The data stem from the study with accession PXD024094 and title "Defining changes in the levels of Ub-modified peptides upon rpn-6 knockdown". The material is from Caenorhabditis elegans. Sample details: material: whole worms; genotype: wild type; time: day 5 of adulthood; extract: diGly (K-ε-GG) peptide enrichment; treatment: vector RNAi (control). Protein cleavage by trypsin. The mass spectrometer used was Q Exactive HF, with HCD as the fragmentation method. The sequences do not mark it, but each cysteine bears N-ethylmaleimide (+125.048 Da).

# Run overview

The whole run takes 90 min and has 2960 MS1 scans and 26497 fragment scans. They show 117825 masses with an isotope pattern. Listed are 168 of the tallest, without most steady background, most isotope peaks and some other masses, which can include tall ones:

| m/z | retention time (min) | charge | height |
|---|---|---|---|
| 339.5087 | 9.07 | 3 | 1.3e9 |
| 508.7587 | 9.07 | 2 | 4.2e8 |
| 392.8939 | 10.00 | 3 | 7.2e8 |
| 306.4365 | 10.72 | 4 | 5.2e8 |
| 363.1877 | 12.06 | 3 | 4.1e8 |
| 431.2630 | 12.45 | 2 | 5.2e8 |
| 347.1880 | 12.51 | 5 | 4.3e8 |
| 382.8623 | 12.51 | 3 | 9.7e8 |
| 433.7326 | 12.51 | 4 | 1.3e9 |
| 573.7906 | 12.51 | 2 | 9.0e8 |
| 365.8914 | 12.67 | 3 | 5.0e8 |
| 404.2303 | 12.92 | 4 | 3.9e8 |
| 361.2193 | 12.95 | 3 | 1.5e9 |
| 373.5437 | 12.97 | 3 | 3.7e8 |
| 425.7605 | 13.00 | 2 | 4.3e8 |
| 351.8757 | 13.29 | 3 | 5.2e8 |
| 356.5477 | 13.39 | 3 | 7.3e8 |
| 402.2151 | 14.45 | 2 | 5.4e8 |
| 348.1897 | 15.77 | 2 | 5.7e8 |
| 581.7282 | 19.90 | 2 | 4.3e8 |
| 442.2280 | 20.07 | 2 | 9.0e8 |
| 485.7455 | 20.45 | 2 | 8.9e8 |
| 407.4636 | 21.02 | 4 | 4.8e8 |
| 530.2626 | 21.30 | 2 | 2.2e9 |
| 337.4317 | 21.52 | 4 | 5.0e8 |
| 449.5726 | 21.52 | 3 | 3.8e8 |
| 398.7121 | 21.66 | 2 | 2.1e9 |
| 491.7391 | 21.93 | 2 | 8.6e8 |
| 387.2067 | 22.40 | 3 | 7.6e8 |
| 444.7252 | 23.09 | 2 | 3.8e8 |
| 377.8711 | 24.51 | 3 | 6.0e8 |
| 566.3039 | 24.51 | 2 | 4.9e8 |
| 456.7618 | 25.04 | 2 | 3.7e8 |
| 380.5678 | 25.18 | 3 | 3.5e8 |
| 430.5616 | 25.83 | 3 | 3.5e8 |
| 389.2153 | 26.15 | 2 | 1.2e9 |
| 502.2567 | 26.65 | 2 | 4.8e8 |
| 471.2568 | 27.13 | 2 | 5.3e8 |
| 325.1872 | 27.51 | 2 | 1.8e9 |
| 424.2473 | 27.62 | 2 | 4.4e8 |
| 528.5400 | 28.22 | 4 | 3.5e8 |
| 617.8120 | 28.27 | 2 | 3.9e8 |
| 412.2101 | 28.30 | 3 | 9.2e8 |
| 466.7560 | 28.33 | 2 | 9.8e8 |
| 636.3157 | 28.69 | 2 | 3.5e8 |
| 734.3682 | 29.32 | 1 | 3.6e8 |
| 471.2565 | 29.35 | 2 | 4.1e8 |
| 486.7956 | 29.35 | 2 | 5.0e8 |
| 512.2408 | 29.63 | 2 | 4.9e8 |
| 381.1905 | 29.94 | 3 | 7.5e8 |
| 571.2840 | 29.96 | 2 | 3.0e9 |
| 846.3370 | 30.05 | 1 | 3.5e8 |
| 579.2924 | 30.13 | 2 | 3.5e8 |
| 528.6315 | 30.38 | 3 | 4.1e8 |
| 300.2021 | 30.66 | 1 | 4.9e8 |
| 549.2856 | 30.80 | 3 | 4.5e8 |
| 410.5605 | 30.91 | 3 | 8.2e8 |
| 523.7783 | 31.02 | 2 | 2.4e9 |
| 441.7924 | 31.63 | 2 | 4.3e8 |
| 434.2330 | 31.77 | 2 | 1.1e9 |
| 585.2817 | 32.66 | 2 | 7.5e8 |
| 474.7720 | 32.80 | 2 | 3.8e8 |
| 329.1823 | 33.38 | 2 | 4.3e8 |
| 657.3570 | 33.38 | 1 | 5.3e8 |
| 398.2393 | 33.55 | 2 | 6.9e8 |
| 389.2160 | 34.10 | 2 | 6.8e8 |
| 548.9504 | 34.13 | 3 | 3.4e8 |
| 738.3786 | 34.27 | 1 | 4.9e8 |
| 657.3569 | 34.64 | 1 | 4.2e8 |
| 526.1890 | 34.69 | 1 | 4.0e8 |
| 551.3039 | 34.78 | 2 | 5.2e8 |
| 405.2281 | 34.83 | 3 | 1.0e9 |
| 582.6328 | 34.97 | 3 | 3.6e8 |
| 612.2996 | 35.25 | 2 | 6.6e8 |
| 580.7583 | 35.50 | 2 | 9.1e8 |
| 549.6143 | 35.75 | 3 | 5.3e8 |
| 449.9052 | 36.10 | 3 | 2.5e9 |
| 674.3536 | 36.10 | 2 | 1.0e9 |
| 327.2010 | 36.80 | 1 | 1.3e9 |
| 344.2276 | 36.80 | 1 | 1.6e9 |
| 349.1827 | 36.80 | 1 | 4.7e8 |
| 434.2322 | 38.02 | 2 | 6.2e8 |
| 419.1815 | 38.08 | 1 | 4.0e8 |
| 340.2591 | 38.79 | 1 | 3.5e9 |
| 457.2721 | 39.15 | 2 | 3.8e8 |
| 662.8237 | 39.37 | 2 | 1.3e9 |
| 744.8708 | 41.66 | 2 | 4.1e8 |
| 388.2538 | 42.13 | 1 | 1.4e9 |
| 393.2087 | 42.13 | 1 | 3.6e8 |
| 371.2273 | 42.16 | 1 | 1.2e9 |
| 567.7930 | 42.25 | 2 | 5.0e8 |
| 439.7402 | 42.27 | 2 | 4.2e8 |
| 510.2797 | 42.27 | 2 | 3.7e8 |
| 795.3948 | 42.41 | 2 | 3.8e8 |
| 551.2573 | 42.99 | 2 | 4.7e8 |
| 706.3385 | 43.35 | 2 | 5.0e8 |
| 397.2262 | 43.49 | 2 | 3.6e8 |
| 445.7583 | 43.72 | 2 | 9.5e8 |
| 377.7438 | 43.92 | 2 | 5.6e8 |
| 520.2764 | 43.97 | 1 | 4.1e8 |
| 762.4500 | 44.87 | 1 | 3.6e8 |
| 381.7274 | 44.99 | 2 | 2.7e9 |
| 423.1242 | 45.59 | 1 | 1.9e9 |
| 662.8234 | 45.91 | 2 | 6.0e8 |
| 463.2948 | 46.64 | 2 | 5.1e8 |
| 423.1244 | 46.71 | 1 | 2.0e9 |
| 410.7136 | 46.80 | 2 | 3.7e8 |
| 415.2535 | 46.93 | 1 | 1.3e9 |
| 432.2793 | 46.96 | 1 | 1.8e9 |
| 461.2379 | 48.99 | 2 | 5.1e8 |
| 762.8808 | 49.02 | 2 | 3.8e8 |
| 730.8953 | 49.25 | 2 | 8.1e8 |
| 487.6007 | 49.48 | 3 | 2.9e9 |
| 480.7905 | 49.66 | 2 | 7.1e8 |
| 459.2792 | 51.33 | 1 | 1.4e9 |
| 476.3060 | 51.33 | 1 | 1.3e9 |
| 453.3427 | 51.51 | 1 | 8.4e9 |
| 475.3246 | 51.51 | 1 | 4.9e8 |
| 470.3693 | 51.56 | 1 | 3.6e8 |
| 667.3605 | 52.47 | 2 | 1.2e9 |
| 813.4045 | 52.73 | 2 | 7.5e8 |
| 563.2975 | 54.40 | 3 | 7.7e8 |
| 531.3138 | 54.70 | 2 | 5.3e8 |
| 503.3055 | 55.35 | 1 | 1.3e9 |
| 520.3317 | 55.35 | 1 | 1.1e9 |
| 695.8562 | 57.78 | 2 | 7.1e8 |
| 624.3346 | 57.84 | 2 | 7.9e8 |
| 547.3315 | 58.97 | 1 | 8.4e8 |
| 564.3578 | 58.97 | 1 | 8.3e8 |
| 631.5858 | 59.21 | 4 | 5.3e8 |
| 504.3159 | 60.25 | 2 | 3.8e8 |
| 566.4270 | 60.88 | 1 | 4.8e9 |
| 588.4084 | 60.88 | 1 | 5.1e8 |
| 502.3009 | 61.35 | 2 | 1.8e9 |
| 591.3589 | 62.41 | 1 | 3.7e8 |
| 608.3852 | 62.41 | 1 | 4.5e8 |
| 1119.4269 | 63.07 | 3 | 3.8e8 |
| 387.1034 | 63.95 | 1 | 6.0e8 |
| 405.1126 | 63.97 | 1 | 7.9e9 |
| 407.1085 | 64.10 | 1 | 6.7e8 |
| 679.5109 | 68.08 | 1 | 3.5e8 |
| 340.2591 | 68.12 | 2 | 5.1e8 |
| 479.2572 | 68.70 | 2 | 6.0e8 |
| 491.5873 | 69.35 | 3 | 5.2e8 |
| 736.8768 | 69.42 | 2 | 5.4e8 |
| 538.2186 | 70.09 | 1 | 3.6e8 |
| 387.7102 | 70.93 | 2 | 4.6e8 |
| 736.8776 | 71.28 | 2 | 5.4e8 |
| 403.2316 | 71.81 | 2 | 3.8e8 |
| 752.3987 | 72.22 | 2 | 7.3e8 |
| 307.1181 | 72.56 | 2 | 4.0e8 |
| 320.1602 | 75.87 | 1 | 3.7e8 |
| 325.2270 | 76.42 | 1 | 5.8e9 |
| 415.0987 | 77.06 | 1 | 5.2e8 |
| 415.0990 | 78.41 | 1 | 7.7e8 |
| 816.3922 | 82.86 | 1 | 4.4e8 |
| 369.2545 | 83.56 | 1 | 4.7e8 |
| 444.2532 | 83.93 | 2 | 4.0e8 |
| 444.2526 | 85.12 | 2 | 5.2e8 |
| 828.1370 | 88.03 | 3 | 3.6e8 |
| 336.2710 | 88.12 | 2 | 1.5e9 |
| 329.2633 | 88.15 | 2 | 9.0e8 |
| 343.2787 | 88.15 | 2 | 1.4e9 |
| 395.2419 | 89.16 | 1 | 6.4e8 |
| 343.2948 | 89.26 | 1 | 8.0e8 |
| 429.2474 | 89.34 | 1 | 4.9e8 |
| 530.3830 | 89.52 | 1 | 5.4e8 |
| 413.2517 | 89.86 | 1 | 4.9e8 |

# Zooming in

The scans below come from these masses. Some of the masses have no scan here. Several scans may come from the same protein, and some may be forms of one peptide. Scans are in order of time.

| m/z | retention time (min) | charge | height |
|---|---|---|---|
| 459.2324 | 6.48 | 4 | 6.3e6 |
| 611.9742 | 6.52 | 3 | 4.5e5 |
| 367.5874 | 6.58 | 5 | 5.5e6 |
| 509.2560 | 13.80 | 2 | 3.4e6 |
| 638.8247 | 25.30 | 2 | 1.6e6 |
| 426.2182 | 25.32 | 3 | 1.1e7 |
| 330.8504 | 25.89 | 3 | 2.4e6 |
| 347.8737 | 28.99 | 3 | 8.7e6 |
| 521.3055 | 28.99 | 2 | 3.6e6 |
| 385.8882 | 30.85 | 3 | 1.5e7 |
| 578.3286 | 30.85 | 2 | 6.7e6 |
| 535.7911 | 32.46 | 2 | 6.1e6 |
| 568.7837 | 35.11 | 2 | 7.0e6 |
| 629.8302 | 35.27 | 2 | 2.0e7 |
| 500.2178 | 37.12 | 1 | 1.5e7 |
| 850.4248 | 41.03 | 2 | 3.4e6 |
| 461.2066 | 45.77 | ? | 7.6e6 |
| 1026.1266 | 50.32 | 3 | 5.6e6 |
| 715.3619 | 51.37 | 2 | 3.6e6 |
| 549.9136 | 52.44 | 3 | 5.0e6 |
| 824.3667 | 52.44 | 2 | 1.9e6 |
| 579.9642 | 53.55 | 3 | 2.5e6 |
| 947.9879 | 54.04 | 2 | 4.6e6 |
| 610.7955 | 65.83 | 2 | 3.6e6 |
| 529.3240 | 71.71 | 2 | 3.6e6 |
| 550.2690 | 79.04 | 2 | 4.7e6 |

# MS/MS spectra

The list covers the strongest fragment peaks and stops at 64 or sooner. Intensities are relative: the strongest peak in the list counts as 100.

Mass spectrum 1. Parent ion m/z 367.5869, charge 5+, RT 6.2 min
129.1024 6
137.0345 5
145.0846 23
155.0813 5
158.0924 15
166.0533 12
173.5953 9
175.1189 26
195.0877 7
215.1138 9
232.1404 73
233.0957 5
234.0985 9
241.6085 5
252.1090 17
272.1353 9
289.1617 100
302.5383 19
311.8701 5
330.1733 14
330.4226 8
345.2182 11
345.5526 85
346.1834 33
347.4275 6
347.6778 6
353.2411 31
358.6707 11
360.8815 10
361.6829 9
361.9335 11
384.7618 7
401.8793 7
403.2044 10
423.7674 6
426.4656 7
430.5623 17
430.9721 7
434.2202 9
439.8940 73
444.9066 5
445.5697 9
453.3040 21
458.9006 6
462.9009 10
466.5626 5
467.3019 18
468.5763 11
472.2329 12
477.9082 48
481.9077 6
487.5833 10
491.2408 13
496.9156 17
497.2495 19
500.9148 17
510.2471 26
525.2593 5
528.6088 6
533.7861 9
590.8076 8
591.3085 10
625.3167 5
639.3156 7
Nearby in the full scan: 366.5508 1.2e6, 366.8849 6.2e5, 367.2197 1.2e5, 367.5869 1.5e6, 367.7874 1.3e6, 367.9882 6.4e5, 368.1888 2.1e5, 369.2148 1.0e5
What it could be:
1. GGHNHGRPPRPPGNGGGGR [0.90]
Annotation:
175.1189  y1
232.1404  y2
289.1617  y3
145.0846  y3^2+
346.1834  y4
173.5953  y4^2+
403.2044  y5
252.1090  b3
358.6707  b7^2+
439.8940  b13^3+
477.9082  b14^3+
496.9156  b15^3+
158.0924  y1-NH3
215.1138  y2-NH3
272.1353  y3-NH3
234.0985  b3-H2O
525.2593  b10-NH3^2+
155.0813  internal PG
195.0877  internal GH
497.2495  b15^3+ iso1

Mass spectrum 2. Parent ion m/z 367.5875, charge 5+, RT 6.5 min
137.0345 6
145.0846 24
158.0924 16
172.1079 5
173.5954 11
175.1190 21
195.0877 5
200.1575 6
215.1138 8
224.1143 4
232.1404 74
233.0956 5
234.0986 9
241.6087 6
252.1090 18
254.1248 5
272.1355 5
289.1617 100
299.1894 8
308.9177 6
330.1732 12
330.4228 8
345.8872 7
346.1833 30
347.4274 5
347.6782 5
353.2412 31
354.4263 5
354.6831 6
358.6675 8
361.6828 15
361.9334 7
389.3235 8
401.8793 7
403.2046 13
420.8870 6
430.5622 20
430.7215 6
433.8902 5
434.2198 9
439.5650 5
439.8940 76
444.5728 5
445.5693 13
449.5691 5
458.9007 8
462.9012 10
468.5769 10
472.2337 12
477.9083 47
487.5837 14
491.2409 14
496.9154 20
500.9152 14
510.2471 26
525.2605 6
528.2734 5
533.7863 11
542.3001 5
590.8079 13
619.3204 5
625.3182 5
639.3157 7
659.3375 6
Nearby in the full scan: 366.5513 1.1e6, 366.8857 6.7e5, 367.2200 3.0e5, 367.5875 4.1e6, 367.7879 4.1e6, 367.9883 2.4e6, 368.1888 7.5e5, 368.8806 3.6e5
The same precursor as scan 1 and at about the same time. Shared peaks include scan 1's b15^3+, y1, y2, y3, y3^2+, y4, y4^2+ and y5.
What it could be:
1. GGHNHGRPPRPPGNGGGGR [0.99]
Annotation:
175.1190  y1
232.1404  y2
289.1617  y3
145.0846  y3^2+
346.1833  y4
173.5954  y4^2+
403.2046  y5
444.5728  y14^3+
528.2734  y16^3+
252.1090  b3
358.6675  b7^2+
420.8870  b12^3+
659.3375  b13^2+
439.8940  b13^3+
477.9083  b14^3+
496.9154  b15^3+
158.0924  y1-NH3
215.1138  y2-NH3
272.1355  y3-NH3
234.0986  b3-H2O
525.2605  b10-NH3^2+
224.1143  a3
195.0877  internal GH

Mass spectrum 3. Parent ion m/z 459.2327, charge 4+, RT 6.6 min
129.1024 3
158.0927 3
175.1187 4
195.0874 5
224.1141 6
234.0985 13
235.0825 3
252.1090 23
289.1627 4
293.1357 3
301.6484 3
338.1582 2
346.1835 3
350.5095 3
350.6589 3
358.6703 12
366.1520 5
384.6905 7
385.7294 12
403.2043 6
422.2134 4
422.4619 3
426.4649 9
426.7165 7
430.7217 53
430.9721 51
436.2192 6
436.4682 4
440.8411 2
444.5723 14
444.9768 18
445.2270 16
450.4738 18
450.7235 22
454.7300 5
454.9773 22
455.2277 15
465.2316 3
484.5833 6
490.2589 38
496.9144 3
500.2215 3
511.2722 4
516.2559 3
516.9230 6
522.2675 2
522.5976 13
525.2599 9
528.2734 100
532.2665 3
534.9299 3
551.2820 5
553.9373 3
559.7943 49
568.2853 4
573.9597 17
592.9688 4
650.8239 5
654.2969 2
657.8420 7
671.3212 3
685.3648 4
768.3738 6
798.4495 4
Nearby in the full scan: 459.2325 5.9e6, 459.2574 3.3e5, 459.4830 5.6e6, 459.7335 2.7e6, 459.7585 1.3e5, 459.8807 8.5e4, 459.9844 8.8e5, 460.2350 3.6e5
The same neutral mass as scan 2, in a different charge state and at about the same time. Shared peaks include scan 2's b7^2+, b15^3+, y1, y3, y4, y5, y14^3+ and y16^3+.
What it could be:
1. GGHNHGRPPRPPGNGGGGR [0.99]
Annotation:
175.1187  y1
289.1627  y3
346.1835  y4
403.2043  y5
671.3212  y8
768.3738  y9
384.6905  y9^2+
511.2722  y11^2+
559.7943  y12^2+
444.5723  y14^3+
490.2589  y15^3+
528.2734  y16^3+
573.9597  y17^3+
430.7217  y17^4+
592.9688  y18^3+
444.9768  y18^4+
252.1090  b3
366.1520  b4
358.6703  b7^2+
496.9144  b15^3+
534.9299  b17^3+
553.9373  b18^3+
158.0927  y1-NH3
500.2215  y6-NH3
654.2969  y8-NH3
551.2820  y12-NH3^2+
657.8420  y14-NH3^2+
234.0985  b3-H2O
525.2599  b10-NH3^2+
650.8239  b13-NH3^2+
224.1141  a3
338.1582  a4
454.7300  p-H2O^4+
454.9773  p-NH3^4+
195.0874  internal GH
465.2316  internal NHGR
430.9721  y17^4+ iso1
445.2270  y18^4+ iso1
455.2277  p-NH3^4+ iso1

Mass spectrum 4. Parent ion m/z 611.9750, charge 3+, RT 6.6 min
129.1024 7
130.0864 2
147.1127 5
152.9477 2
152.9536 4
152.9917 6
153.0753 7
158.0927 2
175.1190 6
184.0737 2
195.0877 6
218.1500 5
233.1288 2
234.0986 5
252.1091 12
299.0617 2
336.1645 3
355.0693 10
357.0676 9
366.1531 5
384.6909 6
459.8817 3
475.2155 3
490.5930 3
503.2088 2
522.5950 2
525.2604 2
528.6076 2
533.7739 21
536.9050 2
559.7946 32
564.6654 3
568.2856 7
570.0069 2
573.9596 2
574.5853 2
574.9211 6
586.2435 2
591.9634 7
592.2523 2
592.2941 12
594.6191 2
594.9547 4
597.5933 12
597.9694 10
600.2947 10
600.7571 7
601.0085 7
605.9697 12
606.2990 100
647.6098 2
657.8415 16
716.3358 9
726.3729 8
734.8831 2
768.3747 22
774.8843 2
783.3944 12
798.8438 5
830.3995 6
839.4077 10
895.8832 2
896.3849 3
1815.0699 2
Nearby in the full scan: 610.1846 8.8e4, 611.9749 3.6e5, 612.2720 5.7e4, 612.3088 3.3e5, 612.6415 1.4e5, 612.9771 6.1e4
The same neutral mass as scan 3, at another charge and at about the same time. The peaks in common include that scan's b3, b4, y1, y9, y9^2+, y12^2+ and y17^3+.
What it could be:
1. GGHNHGRPPRPPGNGGGGR [0.90]
Annotation:
175.1190  y1
336.1645  y8^2+
768.3747  y9
384.6909  y9^2+
559.7946  y12^2+
734.8831  y15^2+
573.9596  y17^3+
252.1091  b3
366.1531  b4
503.2088  b5
716.3358  b7
533.7739  b10^2+
830.3995  b18^2+
158.0927  y1-NH3
657.8415  y14-NH3^2+
726.3729  y15-NH3^2+
783.3944  y16-NH3^2+
234.0986  b3-H2O
525.2604  b10-NH3^2+
475.2155  a5
605.9697  p-H2O^3+
606.2990  p-NH3^3+
195.0877  internal GH

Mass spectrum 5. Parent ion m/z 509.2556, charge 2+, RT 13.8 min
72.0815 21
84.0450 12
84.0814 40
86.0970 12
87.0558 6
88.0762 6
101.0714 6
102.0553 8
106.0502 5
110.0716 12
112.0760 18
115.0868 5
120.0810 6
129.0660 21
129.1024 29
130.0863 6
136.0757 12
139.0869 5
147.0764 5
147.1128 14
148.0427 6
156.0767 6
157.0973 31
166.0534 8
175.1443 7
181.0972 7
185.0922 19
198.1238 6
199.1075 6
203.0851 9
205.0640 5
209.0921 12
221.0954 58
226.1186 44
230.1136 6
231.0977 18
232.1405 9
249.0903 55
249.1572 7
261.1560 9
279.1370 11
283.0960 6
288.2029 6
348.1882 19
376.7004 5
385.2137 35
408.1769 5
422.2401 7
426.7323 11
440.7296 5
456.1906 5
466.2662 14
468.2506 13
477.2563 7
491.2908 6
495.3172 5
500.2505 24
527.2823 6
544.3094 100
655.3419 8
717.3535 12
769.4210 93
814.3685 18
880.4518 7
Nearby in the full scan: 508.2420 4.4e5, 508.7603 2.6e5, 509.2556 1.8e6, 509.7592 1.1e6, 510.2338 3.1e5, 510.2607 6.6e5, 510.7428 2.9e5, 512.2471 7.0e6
What it could be:
1. M[Oxidation]TPQPVSNK [0.99]
Annotation:
147.1128  y1
261.1560  y2
348.1882  y3
544.3094  y5
769.4210  y7
385.2137  y7^2+
249.0903  b2
129.1024  y1-H2O
130.0863  y1-NH3
527.2823  y5-NH3
655.3419  y6-NH3
376.7004  y7-NH3^2+
426.7323  y8-H2O^2+
185.0922  b2-CH4SO
456.1906  b4-H2O
221.0954  a2
477.2563  p-CH4SO^2+
500.2505  p-H2O^2+
181.0972  internal TP-H2O
198.1238  internal PQ-CO
199.1075  internal TP
226.1186  internal PQ
422.2401  internal PQPV
72.0815  Imm-V
84.0450  Imm-Q-NH3
84.0814  Imm-K-NH3
87.0558  Imm-N
101.0714  Imm-Q

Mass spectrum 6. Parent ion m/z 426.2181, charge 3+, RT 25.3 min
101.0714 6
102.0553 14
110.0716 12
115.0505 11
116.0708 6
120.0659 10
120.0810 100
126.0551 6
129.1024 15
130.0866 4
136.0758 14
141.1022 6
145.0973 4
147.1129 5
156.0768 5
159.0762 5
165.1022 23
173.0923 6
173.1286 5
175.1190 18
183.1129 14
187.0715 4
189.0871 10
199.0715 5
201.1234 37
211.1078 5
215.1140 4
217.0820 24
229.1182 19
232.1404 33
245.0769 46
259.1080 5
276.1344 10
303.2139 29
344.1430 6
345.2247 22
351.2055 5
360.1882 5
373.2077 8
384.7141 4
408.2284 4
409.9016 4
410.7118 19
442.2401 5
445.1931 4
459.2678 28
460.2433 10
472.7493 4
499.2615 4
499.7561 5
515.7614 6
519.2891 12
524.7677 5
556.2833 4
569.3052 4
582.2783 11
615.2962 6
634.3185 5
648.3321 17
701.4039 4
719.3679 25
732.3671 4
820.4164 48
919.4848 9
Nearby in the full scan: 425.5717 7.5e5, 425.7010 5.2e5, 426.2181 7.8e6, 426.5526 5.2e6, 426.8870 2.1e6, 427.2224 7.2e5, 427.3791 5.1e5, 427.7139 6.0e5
What it could be:
1. IDEVTAETDKR [0.99]
Annotation:
175.1190  y1
303.2139  y2
519.2891  y4
648.3321  y5
719.3679  y6
360.1882  y6^2+
820.4164  y7
410.7118  y7^2+
919.4848  y8
460.2433  y8^2+
524.7677  y9^2+
582.2783  y10^2+
229.1182  b2
515.7614  y9-H2O^2+
211.1078  b2-H2O
201.1234  a2
344.1430  internal DEV
445.1931  internal DEVT
102.0553  Imm-E

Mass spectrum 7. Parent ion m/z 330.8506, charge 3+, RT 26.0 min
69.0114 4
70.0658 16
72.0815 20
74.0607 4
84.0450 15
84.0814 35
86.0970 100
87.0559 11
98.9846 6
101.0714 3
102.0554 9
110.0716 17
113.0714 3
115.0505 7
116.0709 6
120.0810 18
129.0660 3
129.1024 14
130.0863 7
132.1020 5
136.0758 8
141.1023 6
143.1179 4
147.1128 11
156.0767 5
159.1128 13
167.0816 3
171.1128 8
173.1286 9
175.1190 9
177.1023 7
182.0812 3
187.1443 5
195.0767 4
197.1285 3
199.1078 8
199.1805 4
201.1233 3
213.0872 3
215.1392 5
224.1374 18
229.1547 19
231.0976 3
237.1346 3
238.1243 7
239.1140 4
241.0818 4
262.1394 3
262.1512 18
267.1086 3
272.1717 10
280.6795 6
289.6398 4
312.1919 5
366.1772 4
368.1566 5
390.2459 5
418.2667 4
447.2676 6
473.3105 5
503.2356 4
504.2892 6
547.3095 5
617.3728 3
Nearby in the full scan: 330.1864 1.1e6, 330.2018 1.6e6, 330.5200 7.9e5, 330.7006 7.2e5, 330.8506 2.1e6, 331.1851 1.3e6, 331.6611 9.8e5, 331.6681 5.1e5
What it could be:
1. HEVHLIDK [0.40]
Annotation:
147.1128  y1
74.0607  y1^2+
262.1394  y2
267.1086  b2
366.1772  b3
503.2356  b4
129.1024  y1-H2O
130.0863  y1-NH3
239.1140  a2
72.0815  Imm-V
84.0450  Imm-E-H2O
84.0814  Imm-K-NH3
86.0970  Imm-L/I
102.0554  Imm-E
110.0716  Imm-H

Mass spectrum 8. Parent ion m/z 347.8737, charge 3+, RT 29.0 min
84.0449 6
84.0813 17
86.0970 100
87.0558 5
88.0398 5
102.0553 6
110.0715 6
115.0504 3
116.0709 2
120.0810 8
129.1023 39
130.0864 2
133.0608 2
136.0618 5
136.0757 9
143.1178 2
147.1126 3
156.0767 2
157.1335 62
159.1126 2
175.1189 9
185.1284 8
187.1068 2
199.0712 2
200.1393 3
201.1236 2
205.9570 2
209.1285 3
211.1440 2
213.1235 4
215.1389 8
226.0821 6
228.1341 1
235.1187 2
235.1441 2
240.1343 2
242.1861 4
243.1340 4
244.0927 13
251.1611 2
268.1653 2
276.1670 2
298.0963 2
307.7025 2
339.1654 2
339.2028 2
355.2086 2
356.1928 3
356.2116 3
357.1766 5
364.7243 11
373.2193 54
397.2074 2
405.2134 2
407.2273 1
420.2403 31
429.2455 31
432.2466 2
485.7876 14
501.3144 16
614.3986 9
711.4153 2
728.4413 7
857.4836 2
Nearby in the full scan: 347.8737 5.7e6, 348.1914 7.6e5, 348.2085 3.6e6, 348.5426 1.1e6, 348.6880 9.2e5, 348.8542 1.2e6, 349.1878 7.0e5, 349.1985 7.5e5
What it could be:
1. AIENLKPTR [0.99]
Annotation:
175.1189  y1
276.1670  y2
373.2193  y3
501.3144  y4
251.1611  y4^2+
614.3986  y5
307.7025  y5^2+
728.4413  y6
364.7243  y6^2+
857.4836  y7
429.2455  y7^2+
485.7876  y8^2+
185.1284  b2
355.2086  y3-H2O
356.1928  y3-NH3
711.4153  y6-NH3
356.2116  y6-NH3^2+
420.2403  y7-H2O^2+
157.1335  a2
200.1393  internal NL-CO
215.1389  internal IE-CO
226.0821  internal EN-H2O
228.1341  internal NL
242.1861  internal LK
243.1340  internal IE
244.0927  internal EN
339.1654  internal IEN-H2O
357.1766  internal IEN
84.0449  Imm-E-H2O
84.0813  Imm-K-NH3
86.0970  Imm-L/I
87.0558  Imm-N
102.0553  Imm-E

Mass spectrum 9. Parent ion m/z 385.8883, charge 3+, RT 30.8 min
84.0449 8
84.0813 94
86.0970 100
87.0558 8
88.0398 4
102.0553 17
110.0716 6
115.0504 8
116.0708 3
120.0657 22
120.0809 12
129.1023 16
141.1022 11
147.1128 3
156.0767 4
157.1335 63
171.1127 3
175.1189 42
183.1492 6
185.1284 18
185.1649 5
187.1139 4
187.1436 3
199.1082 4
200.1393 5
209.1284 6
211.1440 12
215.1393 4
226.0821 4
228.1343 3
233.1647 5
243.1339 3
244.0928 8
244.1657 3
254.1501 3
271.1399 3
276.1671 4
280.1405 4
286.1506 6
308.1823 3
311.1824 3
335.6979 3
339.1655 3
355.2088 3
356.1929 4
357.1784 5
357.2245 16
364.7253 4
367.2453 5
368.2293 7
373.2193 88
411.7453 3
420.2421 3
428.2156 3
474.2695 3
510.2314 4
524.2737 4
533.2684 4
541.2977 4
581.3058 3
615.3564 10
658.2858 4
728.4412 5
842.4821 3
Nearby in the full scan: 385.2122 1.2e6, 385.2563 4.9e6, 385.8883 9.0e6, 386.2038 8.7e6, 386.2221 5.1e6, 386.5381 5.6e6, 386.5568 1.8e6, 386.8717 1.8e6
Relative to scan 8, this peptide measures about 114.04 Da heavier. Shared peaks include scan 8's b2, y1, y2 and y3. Moved by the same mass, divided by the ion's charge: that scan's y4 to 615.3564, y4^2+ to 308.1823, y5 to 728.4412, y5^2+ to 364.7253, y6 to 842.4821.
What it could be:
1. AIENLK[GG]PTR [0.99]
Annotation:
175.1189  y1
276.1671  y2
373.2193  y3
187.1139  y3^2+
615.3564  y4
308.1823  y4^2+
728.4412  y5
364.7253  y5^2+
842.4821  y6
185.1284  b2
428.2156  b4
541.2977  b5
355.2088  y3-H2O
356.1929  y3-NH3
524.2737  b5-NH3
157.1335  a2
171.1127  internal PT-CO
199.1082  internal PT
200.1393  internal NL-CO
215.1393  internal IE-CO
226.0821  internal EN-H2O
228.1343  internal NL
243.1339  internal IE
244.0928  internal EN
339.1655  internal IEN-H2O
357.1784  internal IEN
84.0449  Imm-E-H2O
86.0970  Imm-L/I
87.0558  Imm-N
102.0553  Imm-E

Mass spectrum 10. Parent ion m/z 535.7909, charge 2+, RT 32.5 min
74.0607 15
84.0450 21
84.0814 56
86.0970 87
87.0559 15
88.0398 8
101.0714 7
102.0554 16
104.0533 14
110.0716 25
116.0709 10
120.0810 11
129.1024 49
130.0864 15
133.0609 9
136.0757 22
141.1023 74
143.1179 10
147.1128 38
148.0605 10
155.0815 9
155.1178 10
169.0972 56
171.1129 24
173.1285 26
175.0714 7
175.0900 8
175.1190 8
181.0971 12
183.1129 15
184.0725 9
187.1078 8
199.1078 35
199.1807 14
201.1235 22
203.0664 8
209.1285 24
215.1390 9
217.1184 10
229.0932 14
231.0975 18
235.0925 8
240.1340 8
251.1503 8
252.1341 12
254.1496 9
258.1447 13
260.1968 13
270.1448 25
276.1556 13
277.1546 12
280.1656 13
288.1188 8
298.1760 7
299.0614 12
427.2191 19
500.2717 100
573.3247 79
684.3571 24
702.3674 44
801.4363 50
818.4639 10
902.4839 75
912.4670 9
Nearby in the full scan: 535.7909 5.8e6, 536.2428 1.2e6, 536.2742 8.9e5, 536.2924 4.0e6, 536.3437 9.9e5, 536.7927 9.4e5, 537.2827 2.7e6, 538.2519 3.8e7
What it could be:
1. APTVEPTVEK [0.99]
Annotation:
147.1128  y1
276.1556  y2
573.3247  y5
702.3674  y6
801.4363  y7
902.4839  y8
500.2717  y9^2+
169.0972  b2
270.1448  b3
129.1024  y1-H2O
130.0864  y1-NH3
258.1447  y2-H2O
684.3571  y6-H2O
252.1341  b3-H2O
141.1023  a2
171.1129  internal PT-CO
173.1285  internal TV-CO
181.0971  internal PT-H2O
183.1129  internal TV-H2O
199.1078  internal PT
201.1235  internal TV
280.1656  internal PTV-H2O
298.1760  internal PTV
427.2191  internal PTVE
74.0607  Imm-T
84.0450  Imm-E-H2O
84.0814  Imm-K-NH3
102.0554  Imm-E

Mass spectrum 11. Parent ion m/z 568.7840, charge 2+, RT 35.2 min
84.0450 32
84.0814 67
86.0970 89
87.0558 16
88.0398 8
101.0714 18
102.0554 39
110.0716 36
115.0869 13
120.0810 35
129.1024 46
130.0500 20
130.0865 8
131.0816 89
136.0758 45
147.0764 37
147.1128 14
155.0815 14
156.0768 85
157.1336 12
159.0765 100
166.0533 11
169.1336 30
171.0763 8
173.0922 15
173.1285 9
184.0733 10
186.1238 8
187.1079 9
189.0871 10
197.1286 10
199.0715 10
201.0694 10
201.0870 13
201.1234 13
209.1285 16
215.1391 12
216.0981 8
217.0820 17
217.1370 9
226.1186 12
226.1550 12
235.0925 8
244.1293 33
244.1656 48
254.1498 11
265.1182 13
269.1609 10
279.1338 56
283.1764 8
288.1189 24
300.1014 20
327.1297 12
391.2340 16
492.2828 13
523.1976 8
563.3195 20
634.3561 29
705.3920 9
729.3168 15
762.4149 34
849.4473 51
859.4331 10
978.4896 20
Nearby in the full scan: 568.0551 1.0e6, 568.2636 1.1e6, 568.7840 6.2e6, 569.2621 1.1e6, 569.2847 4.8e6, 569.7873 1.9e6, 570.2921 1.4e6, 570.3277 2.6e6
What it could be:
1. SAESGAAATFPK [0.99]
Annotation:
147.1128  y1
244.1656  y2
391.2340  y3
492.2828  y4
563.3195  y5
634.3561  y6
705.3920  y7
762.4149  y8
849.4473  y9
978.4896  y10
159.0765  b2
288.1189  b3
129.1024  y1-H2O
130.0865  y1-NH3
226.1550  y2-H2O
131.0816  a2
216.0981  internal SGA
226.1186  internal AAT-H2O
244.1293  internal AAT
84.0450  Imm-E-H2O
84.0814  Imm-K-NH3
102.0554  Imm-E
120.0810  Imm-F

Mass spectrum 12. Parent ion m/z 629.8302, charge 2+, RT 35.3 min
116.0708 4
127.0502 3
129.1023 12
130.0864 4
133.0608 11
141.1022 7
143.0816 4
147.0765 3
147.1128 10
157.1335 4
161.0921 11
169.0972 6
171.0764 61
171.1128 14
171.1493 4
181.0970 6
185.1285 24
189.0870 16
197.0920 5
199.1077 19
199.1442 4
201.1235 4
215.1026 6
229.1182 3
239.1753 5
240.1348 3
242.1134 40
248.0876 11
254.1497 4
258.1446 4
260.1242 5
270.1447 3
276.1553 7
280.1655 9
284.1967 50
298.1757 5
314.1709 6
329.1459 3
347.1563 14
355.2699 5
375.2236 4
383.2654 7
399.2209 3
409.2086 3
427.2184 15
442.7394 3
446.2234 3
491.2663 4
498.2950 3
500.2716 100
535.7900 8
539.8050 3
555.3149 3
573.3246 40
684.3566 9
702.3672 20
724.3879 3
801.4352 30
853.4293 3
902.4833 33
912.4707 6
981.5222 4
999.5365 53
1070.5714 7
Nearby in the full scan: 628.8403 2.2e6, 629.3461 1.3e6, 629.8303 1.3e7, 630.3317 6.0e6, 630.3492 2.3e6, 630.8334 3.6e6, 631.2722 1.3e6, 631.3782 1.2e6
Relative to scan 10, this peptide measures about 188.08 Da heavier. Recurring here: that scan's y1, y2, y5, y6, y7, y8 and y9^2+.
What it could be:
1. TSAPTVEPTVEK [0.99]
Annotation:
147.1128  y1
276.1553  y2
375.2236  y3
573.3246  y5
702.3672  y6
801.4352  y7
902.4833  y8
999.5365  y9
500.2716  y9^2+
1070.5714  y10
535.7900  y10^2+
189.0870  b2
260.1242  b3
129.1023  y1-H2O
130.0864  y1-NH3
258.1446  y2-H2O
555.3149  y5-H2O
684.3566  y6-H2O
442.7394  y8-H2O^2+
981.5222  y9-H2O
491.2663  y9-H2O^2+
171.0764  b2-H2O
242.1134  b3-H2O
161.0921  a2
141.1022  internal AP-CO
169.0972  internal AP
171.1128  internal PT-CO
181.0970  internal PT-H2O
199.1077  internal PT
201.1235  internal TV
229.1182  internal VE
270.1447  internal APT
280.1655  internal PTV-H2O
298.1757  internal PTV
427.2184  internal PTVE

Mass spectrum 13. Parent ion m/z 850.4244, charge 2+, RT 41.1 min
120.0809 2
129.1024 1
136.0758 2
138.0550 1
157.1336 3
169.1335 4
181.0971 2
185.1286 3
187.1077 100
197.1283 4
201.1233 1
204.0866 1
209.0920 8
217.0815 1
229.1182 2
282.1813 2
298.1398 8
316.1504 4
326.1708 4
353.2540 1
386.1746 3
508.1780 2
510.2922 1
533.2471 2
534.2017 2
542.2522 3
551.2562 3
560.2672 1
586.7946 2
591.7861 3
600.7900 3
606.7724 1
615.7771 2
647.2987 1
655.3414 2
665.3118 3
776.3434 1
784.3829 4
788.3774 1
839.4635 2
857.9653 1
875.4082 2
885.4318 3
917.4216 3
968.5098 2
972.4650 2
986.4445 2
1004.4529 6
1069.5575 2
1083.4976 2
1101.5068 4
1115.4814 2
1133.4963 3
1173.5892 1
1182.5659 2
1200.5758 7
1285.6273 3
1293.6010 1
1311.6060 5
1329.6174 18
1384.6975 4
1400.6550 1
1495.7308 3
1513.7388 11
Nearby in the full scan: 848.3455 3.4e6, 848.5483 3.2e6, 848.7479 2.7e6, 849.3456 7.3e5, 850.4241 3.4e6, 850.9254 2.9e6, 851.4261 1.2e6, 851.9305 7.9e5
What it could be:
1. LAPVESK[GG]ETSEVEPA [0.99]
Annotation:
187.1077  y2
316.1504  y3
185.1286  b2
282.1813  b3
510.2922  b5
839.4635  b7
968.5098  b8
1069.5575  b9
1285.6273  b11
1384.6975  b12
1513.7388  b13
298.1398  y3-H2O
1400.6550  y12-H2O
1495.7308  b13-H2O
157.1336  a2
169.1335  internal PV-CO
197.1283  internal PV
201.1233  internal VE-CO
217.0815  internal ES
229.1182  internal VE
326.1708  internal PVE
560.2672  internal SK[GG]ET
655.3414  internal PVESK[GG]
784.3829  internal PVESK[GG]E

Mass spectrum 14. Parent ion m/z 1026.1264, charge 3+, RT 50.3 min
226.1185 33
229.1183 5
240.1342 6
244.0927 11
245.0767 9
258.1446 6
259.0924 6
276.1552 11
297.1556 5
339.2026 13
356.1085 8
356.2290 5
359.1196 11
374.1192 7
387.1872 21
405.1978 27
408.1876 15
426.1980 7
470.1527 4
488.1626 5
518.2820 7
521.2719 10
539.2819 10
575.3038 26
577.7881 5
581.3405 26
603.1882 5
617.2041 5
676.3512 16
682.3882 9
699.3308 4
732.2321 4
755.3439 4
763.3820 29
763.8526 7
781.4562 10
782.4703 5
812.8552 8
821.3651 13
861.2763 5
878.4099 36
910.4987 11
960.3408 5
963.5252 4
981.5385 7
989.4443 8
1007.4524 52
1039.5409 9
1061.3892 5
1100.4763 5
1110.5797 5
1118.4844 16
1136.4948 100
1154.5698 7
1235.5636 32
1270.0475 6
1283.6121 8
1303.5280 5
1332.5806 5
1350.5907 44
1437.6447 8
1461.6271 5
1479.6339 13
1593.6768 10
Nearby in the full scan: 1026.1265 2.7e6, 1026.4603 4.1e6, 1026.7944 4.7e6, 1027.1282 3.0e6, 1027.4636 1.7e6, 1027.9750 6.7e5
What it could be:
1. EAPQLK[GG]TVEEDENEDVEEDSTGIEEK [0.99]
Annotation:
276.1552  y2
405.1978  y3
518.2820  y4
575.3038  y5
676.3512  y6
763.3820  y7
878.4099  y8
1007.4524  y9
1136.4948  y10
1235.5636  y11
1350.5907  y12
1479.6339  y13
1593.6768  y14
426.1980  b4
539.2819  b5
981.5385  b8
1110.5797  b9
258.1446  y2-H2O
387.1872  y3-H2O
989.4443  y9-H2O
1118.4844  y10-H2O
1332.5806  y12-H2O
1461.6271  y13-H2O
408.1876  b4-H2O
521.2719  b5-H2O
963.5252  b8-H2O
226.1185  internal PQ
229.1183  internal VE
244.0927  internal EN
245.0767  internal ED
259.0924  internal EE
297.1556  internal APQ
339.2026  internal PQL
356.1085  internal EED-H2O
356.2290  internal LK[GG]
359.1196  internal DEN
374.1192  internal EED
488.1626  internal EDEN
581.3405  internal PQLK[GG]
682.3882  internal PQLK[GG]T
781.4562  internal PQLK[GG]TV

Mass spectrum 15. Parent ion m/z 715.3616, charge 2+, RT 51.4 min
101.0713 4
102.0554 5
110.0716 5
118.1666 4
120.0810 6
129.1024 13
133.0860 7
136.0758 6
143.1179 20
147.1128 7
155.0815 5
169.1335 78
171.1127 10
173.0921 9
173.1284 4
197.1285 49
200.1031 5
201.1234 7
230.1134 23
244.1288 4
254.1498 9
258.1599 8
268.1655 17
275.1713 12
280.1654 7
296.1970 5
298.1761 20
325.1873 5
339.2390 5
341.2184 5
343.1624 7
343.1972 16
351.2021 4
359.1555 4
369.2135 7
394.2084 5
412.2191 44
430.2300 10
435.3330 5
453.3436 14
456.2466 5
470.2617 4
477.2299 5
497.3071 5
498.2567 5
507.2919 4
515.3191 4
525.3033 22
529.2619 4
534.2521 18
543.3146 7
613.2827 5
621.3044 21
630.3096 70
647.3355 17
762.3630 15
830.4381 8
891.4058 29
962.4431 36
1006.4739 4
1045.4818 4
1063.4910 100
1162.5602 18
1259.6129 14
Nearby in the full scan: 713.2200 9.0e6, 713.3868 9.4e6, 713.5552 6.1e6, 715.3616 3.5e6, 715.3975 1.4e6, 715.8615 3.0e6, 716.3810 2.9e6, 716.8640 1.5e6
What it could be:
1. GLPVTAEDLGSDGAK [0.99]
Annotation:
147.1128  y1
275.1713  y3
477.2299  y5
534.2521  y6
647.3355  y7
762.3630  y8
891.4058  y9
962.4431  y10
1063.4910  y11
1162.5602  y12
1259.6129  y13
630.3096  y13^2+
171.1127  b2
268.1655  b3
129.1024  y1-H2O
201.1234  y2-NH3
1045.4818  y11-H2O
621.3044  y13-H2O^2+
143.1179  a2
155.0815  internal TA-H2O
169.1335  internal PV-CO
173.0921  internal TA
197.1285  internal PV
280.1654  internal PVT-H2O
298.1761  internal PVT
369.2135  internal PVTA
498.2567  internal PVTAE
613.2827  internal PVTAED
102.0554  Imm-E

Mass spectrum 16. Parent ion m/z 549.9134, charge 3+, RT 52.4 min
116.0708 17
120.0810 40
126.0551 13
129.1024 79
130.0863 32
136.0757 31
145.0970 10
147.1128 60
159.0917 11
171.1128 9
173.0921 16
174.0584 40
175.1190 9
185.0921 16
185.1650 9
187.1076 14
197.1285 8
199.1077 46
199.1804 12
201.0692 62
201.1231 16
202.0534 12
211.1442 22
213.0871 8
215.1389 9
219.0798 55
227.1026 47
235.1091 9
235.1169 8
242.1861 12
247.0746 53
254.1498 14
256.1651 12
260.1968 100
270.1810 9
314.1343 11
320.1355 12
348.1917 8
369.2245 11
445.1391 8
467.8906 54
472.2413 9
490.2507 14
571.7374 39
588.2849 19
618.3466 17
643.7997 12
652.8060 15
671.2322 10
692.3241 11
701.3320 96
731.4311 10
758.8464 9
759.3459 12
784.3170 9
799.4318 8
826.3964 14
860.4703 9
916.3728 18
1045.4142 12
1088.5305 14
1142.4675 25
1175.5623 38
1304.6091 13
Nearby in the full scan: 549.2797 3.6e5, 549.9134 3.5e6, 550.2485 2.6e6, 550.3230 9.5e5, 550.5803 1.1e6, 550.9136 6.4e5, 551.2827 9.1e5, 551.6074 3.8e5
What it could be:
1. MDPESCELKDDLK [0.99]
Annotation:
147.1128  y1
260.1968  y2
490.2507  y4
618.3466  y5
731.4311  y6
860.4703  y7
1088.5305  y8
1175.5623  y9
588.2849  y9^2+
1304.6091  y10
652.8060  y10^2+
701.3320  y11^2+
467.8906  y11^3+
758.8464  y12^2+
247.0746  b2
129.1024  y1-H2O
130.0863  y1-NH3
242.1861  y2-H2O
472.2413  y4-H2O
643.7997  y10-H2O^2+
692.3241  y11-H2O^2+
219.0798  a2
185.0921  internal DP-CO
199.1077  internal PE-CO
213.0871  internal DP
227.1026  internal PE
314.1343  internal PES
445.1391  internal ESC
671.2322  internal PESCE
784.3170  internal PESCEL
759.3459  y12^2+ iso1

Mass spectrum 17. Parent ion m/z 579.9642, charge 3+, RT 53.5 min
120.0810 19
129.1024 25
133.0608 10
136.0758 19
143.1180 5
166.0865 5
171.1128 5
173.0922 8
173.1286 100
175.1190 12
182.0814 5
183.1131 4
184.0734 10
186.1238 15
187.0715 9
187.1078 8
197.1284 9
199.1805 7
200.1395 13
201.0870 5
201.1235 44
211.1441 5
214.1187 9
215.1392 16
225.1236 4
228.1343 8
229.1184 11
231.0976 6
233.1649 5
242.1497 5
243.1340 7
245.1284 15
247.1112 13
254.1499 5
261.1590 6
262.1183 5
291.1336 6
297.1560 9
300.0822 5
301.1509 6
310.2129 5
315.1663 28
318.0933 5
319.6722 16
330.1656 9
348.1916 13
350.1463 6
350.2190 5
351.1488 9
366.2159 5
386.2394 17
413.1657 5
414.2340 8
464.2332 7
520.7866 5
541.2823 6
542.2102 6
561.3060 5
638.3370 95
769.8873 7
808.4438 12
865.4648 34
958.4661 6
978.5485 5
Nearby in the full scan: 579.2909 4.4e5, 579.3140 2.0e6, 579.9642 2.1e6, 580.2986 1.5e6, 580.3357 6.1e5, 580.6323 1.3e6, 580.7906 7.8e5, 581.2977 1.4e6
What it could be:
1. TVEIDDSLGGIPTQHR [0.99]
Annotation:
175.1190  y1
541.2823  y4
638.3370  y5
319.6722  y5^2+
808.4438  y7
865.4648  y8
978.5485  y9
201.1235  b2
330.1656  b3
183.1131  b2-H2O
173.1286  a2
143.1180  internal LG-CO
171.1128  internal LG
211.1441  internal IP
215.1392  internal EI-CO
225.1236  internal EI-H2O
228.1343  internal LGG
229.1184  internal VE
243.1340  internal EI
300.0822  internal DDS-H2O
315.1663  internal SLGG
318.0933  internal DDS

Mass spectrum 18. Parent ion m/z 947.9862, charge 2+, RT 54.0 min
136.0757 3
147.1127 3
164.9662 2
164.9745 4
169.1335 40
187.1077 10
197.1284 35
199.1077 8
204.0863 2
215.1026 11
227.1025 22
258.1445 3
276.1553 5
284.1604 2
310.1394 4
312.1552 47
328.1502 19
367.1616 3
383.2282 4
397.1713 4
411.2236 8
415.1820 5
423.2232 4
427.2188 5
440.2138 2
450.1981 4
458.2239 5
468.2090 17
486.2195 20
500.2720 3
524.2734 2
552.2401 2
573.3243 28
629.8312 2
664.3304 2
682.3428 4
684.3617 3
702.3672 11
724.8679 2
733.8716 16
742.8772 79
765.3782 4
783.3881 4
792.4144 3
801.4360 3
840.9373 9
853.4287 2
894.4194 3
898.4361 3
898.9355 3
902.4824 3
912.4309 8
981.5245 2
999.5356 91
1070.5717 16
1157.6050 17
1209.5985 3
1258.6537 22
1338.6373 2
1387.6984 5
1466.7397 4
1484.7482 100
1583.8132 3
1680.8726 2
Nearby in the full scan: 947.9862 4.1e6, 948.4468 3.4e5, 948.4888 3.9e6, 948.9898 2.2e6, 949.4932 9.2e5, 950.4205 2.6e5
Compared with scan 12, the neutral mass is about 636.31 Da heavier. Recurring here: scan 12's y2, y5, y6, y7, y8, y9, y9^2+ and y10.
What it could be:
1. DVPVPETSAPTVEPTVEK [0.99]
Annotation:
147.1127  y1
276.1553  y2
573.3243  y5
702.3672  y6
801.4360  y7
902.4824  y8
999.5356  y9
500.2720  y9^2+
1070.5717  y10
1157.6050  y11
1258.6537  y12
629.8312  y12^2+
1387.6984  y13
1484.7482  y14
742.8772  y14^2+
1583.8132  y15
792.4144  y15^2+
1680.8726  y16
840.9373  y16^2+
215.1026  b2
312.1552  b3
411.2236  b4
258.1445  y2-H2O
684.3617  y6-H2O
981.5245  y9-H2O
1466.7397  y14-H2O
733.8716  y14-H2O^2+
187.1077  a2
284.1604  a3
383.2282  a4
169.1335  internal VP-CO
197.1284  internal VP
199.1077  internal PT
227.1025  internal PE
310.1394  internal PET-H2O
328.1502  internal PET
415.1820  internal PETS
423.2232  internal PVPE
427.2188  internal VPET
486.2195  internal PETSA
524.2734  internal PVPET

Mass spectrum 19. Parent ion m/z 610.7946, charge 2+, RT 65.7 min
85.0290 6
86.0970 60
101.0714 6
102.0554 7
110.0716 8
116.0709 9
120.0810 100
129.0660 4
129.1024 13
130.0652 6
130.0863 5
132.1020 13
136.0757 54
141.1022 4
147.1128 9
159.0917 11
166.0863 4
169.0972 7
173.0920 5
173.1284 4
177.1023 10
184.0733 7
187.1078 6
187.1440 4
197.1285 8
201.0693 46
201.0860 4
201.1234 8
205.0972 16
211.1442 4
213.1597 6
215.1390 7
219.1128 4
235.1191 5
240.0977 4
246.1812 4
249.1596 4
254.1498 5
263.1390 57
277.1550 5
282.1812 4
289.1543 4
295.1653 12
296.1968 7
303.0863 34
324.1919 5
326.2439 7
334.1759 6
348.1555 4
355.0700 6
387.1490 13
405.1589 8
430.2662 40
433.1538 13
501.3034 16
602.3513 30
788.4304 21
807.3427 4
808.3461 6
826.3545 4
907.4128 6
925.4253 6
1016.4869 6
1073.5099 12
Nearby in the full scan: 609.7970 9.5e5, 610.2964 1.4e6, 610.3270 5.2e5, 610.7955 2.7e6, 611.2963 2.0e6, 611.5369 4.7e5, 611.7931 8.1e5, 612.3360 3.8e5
What it could be:
1. FGCWTAPSVK [0.99]
Annotation:
147.1128  y1
246.1812  y2
430.2662  y4
501.3034  y5
602.3513  y6
788.4304  y7
1016.4869  y8
1073.5099  y9
205.0972  b2
433.1538  b3
129.1024  y1-H2O
130.0863  y1-NH3
177.1023  a2
405.1589  a3
120.0810  Imm-F
159.0917  Imm-W

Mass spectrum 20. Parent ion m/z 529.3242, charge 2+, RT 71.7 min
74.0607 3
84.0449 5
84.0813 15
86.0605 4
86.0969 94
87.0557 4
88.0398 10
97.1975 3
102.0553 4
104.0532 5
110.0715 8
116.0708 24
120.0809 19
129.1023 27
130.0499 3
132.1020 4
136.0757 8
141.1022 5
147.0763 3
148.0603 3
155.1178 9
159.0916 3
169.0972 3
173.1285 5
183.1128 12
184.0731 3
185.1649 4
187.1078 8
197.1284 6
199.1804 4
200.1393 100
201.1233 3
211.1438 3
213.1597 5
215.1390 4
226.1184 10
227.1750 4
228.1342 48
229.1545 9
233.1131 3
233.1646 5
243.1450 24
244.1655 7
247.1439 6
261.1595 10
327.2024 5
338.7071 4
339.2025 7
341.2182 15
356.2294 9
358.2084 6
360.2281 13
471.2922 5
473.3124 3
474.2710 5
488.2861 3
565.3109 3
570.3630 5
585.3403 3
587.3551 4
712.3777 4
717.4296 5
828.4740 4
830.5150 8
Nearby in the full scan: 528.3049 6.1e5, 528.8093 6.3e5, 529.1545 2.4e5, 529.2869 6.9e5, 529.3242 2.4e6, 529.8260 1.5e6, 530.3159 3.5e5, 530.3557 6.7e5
What it could be:
1. NILFVINKP [0.99]
Annotation:
116.0708  y1
244.1655  y2
358.2084  y3
471.2922  y4
570.3630  y5
717.4296  y6
830.5150  y7
228.1342  b2
341.2182  b3
488.2861  b4
587.3551  b5
87.0557  a1
200.1393  a2
185.1649  internal VI-CO
199.1804  internal IL-CO
213.1597  internal VI
227.1750  internal IL
233.1646  internal LF-CO
243.1450  internal NK
247.1439  internal FV
261.1595  internal LF
327.2024  internal VIN
356.2294  internal INK
360.2281  internal LFV
473.3124  internal ILFV
474.2710  internal FVIN
84.0813  Imm-K-NH3
86.0969  Imm-L/I
120.0809  Imm-F

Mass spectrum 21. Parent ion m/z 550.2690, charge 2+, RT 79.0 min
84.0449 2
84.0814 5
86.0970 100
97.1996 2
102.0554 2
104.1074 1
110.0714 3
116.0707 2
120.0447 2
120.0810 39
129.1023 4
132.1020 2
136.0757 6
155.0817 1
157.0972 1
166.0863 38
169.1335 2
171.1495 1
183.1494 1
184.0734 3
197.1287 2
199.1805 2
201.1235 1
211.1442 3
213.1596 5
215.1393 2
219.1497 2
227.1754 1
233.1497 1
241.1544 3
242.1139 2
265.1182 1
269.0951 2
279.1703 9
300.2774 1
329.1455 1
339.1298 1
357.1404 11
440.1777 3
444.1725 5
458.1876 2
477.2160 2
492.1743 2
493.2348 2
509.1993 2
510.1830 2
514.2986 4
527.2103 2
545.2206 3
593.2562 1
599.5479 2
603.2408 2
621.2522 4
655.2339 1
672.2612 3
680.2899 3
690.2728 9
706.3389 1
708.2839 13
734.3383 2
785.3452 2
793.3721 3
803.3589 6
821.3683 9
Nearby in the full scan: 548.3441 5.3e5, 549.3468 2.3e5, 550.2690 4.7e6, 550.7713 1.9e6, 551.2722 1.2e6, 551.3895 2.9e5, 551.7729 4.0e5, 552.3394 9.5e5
What it could be:
1. SPGSDTYIIF [0.99]
Annotation:
166.0863  y1
279.1703  y2
242.1139  b3
329.1455  b4
444.1725  b5
545.2206  b6
708.2839  b7
821.3683  b8
527.2103  b6-H2O
690.2728  b7-H2O
803.3589  b8-H2O
157.0972  a2
680.2899  a7
793.3721  a8
155.0817  internal PG
199.1805  internal II-CO
227.1754  internal II
265.1182  internal TY
357.1404  internal PGSD
458.1876  internal PGSDT
621.2522  internal PGSDTY
86.0970  Imm-L/I
120.0810  Imm-F
136.0757  Imm-Y

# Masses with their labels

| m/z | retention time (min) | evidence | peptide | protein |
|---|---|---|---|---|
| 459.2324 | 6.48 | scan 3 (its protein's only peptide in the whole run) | GGHNHGRPPRPPGNGGGGR | clec-208 (rests on one peptide) |
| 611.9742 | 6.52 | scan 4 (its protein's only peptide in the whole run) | GGHNHGRPPRPPGNGGGGR | clec-208 (rests on one peptide) |
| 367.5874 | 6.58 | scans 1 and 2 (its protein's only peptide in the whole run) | GGHNHGRPPRPPGNGGGGR | clec-208 (rests on one peptide) |
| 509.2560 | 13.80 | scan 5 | M[Oxidation]TPQPVSNK | lys-7 |
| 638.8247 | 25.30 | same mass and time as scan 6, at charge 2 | IDEVTAETDKR | SAP domain-containing protein (Q9N3G0) |
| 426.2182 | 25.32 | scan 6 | IDEVTAETDKR | SAP domain-containing protein (Q9N3G0) |
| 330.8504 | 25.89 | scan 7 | HEVHLIDK (only a guess) | SAP domain-containing protein (Q9N3G0), if the peptide is right |
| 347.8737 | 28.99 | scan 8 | AIENLKPTR | icd-2 |
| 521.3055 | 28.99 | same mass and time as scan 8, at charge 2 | AIENLKPTR | icd-2 |
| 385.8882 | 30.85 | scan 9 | AIENLK[GG]PTR | icd-2 |
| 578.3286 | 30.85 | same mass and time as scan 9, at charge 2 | AIENLK[GG]PTR | icd-2 |
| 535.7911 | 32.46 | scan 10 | APTVEPTVEK | ttn-1 |
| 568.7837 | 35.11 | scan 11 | SAESGAAATFPK | iff-1 |
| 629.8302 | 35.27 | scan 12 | TSAPTVEPTVEK | ttn-1 |
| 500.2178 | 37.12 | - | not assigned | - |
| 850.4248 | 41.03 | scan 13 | LAPVESK[GG]ETSEVEPA | ttn-1 |
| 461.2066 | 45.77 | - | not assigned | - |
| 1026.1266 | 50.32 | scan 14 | EAPQLK[GG]TVEEDENEDVEEDSTGIEEK | icd-2 |
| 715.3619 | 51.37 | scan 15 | GLPVTAEDLGSDGAK | SAP domain-containing protein (Q9N3G0) |
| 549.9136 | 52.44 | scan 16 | MDPESCELKDDLK | iff-1 |
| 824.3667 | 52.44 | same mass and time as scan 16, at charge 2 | MDPESCELKDDLK | iff-1 |
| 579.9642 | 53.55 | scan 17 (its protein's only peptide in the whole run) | TVEIDDSLGGIPTQHR | gsnl-1 (rests on one peptide) |
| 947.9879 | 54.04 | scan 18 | DVPVPETSAPTVEPTVEK | ttn-1 |
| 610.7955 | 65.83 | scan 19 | FGCWTAPSVK | lys-7 |
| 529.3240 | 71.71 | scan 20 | NILFVINKP | icd-2 |
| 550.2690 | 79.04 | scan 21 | SPGSDTYIIF | icd-2 |

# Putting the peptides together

- Scans 5 and 19: 2 peptides of Lysozyme-like protein 7 (lys-7, O16202). These scans cover residues 114-122 and 229-238 of its 283 residues.
- Scans 6 and 15: 2 peptides of SAP domain-containing protein (CELE_Y53G8AR.6, Q9N3G0). These scans cover residues 116-126 and 133-147 of its 253 residues. Scan 7 may belong here too.
- Scans 8, 9, 14, 20 and 21: 4 peptides of Nascent polypeptide-associated complex subunit alpha (icd-2, Q86S66). These scans cover residues 87-95, 100-109 and 125-159 of its 195 residues.
- Scans 10, 12, 13 and 18: 4 peptides of Titin homolog (ttn-1, G4SLH0). These scans cover residues 4632-4641, 4663-4680 and 4764-4778 of its 18562 residues.
- Scans 11 and 16: 2 peptides of Eukaryotic translation initiation factor 5A-1 (iff-1, P34563). These scans cover residues 13-24 and 106-118 of its 161 residues.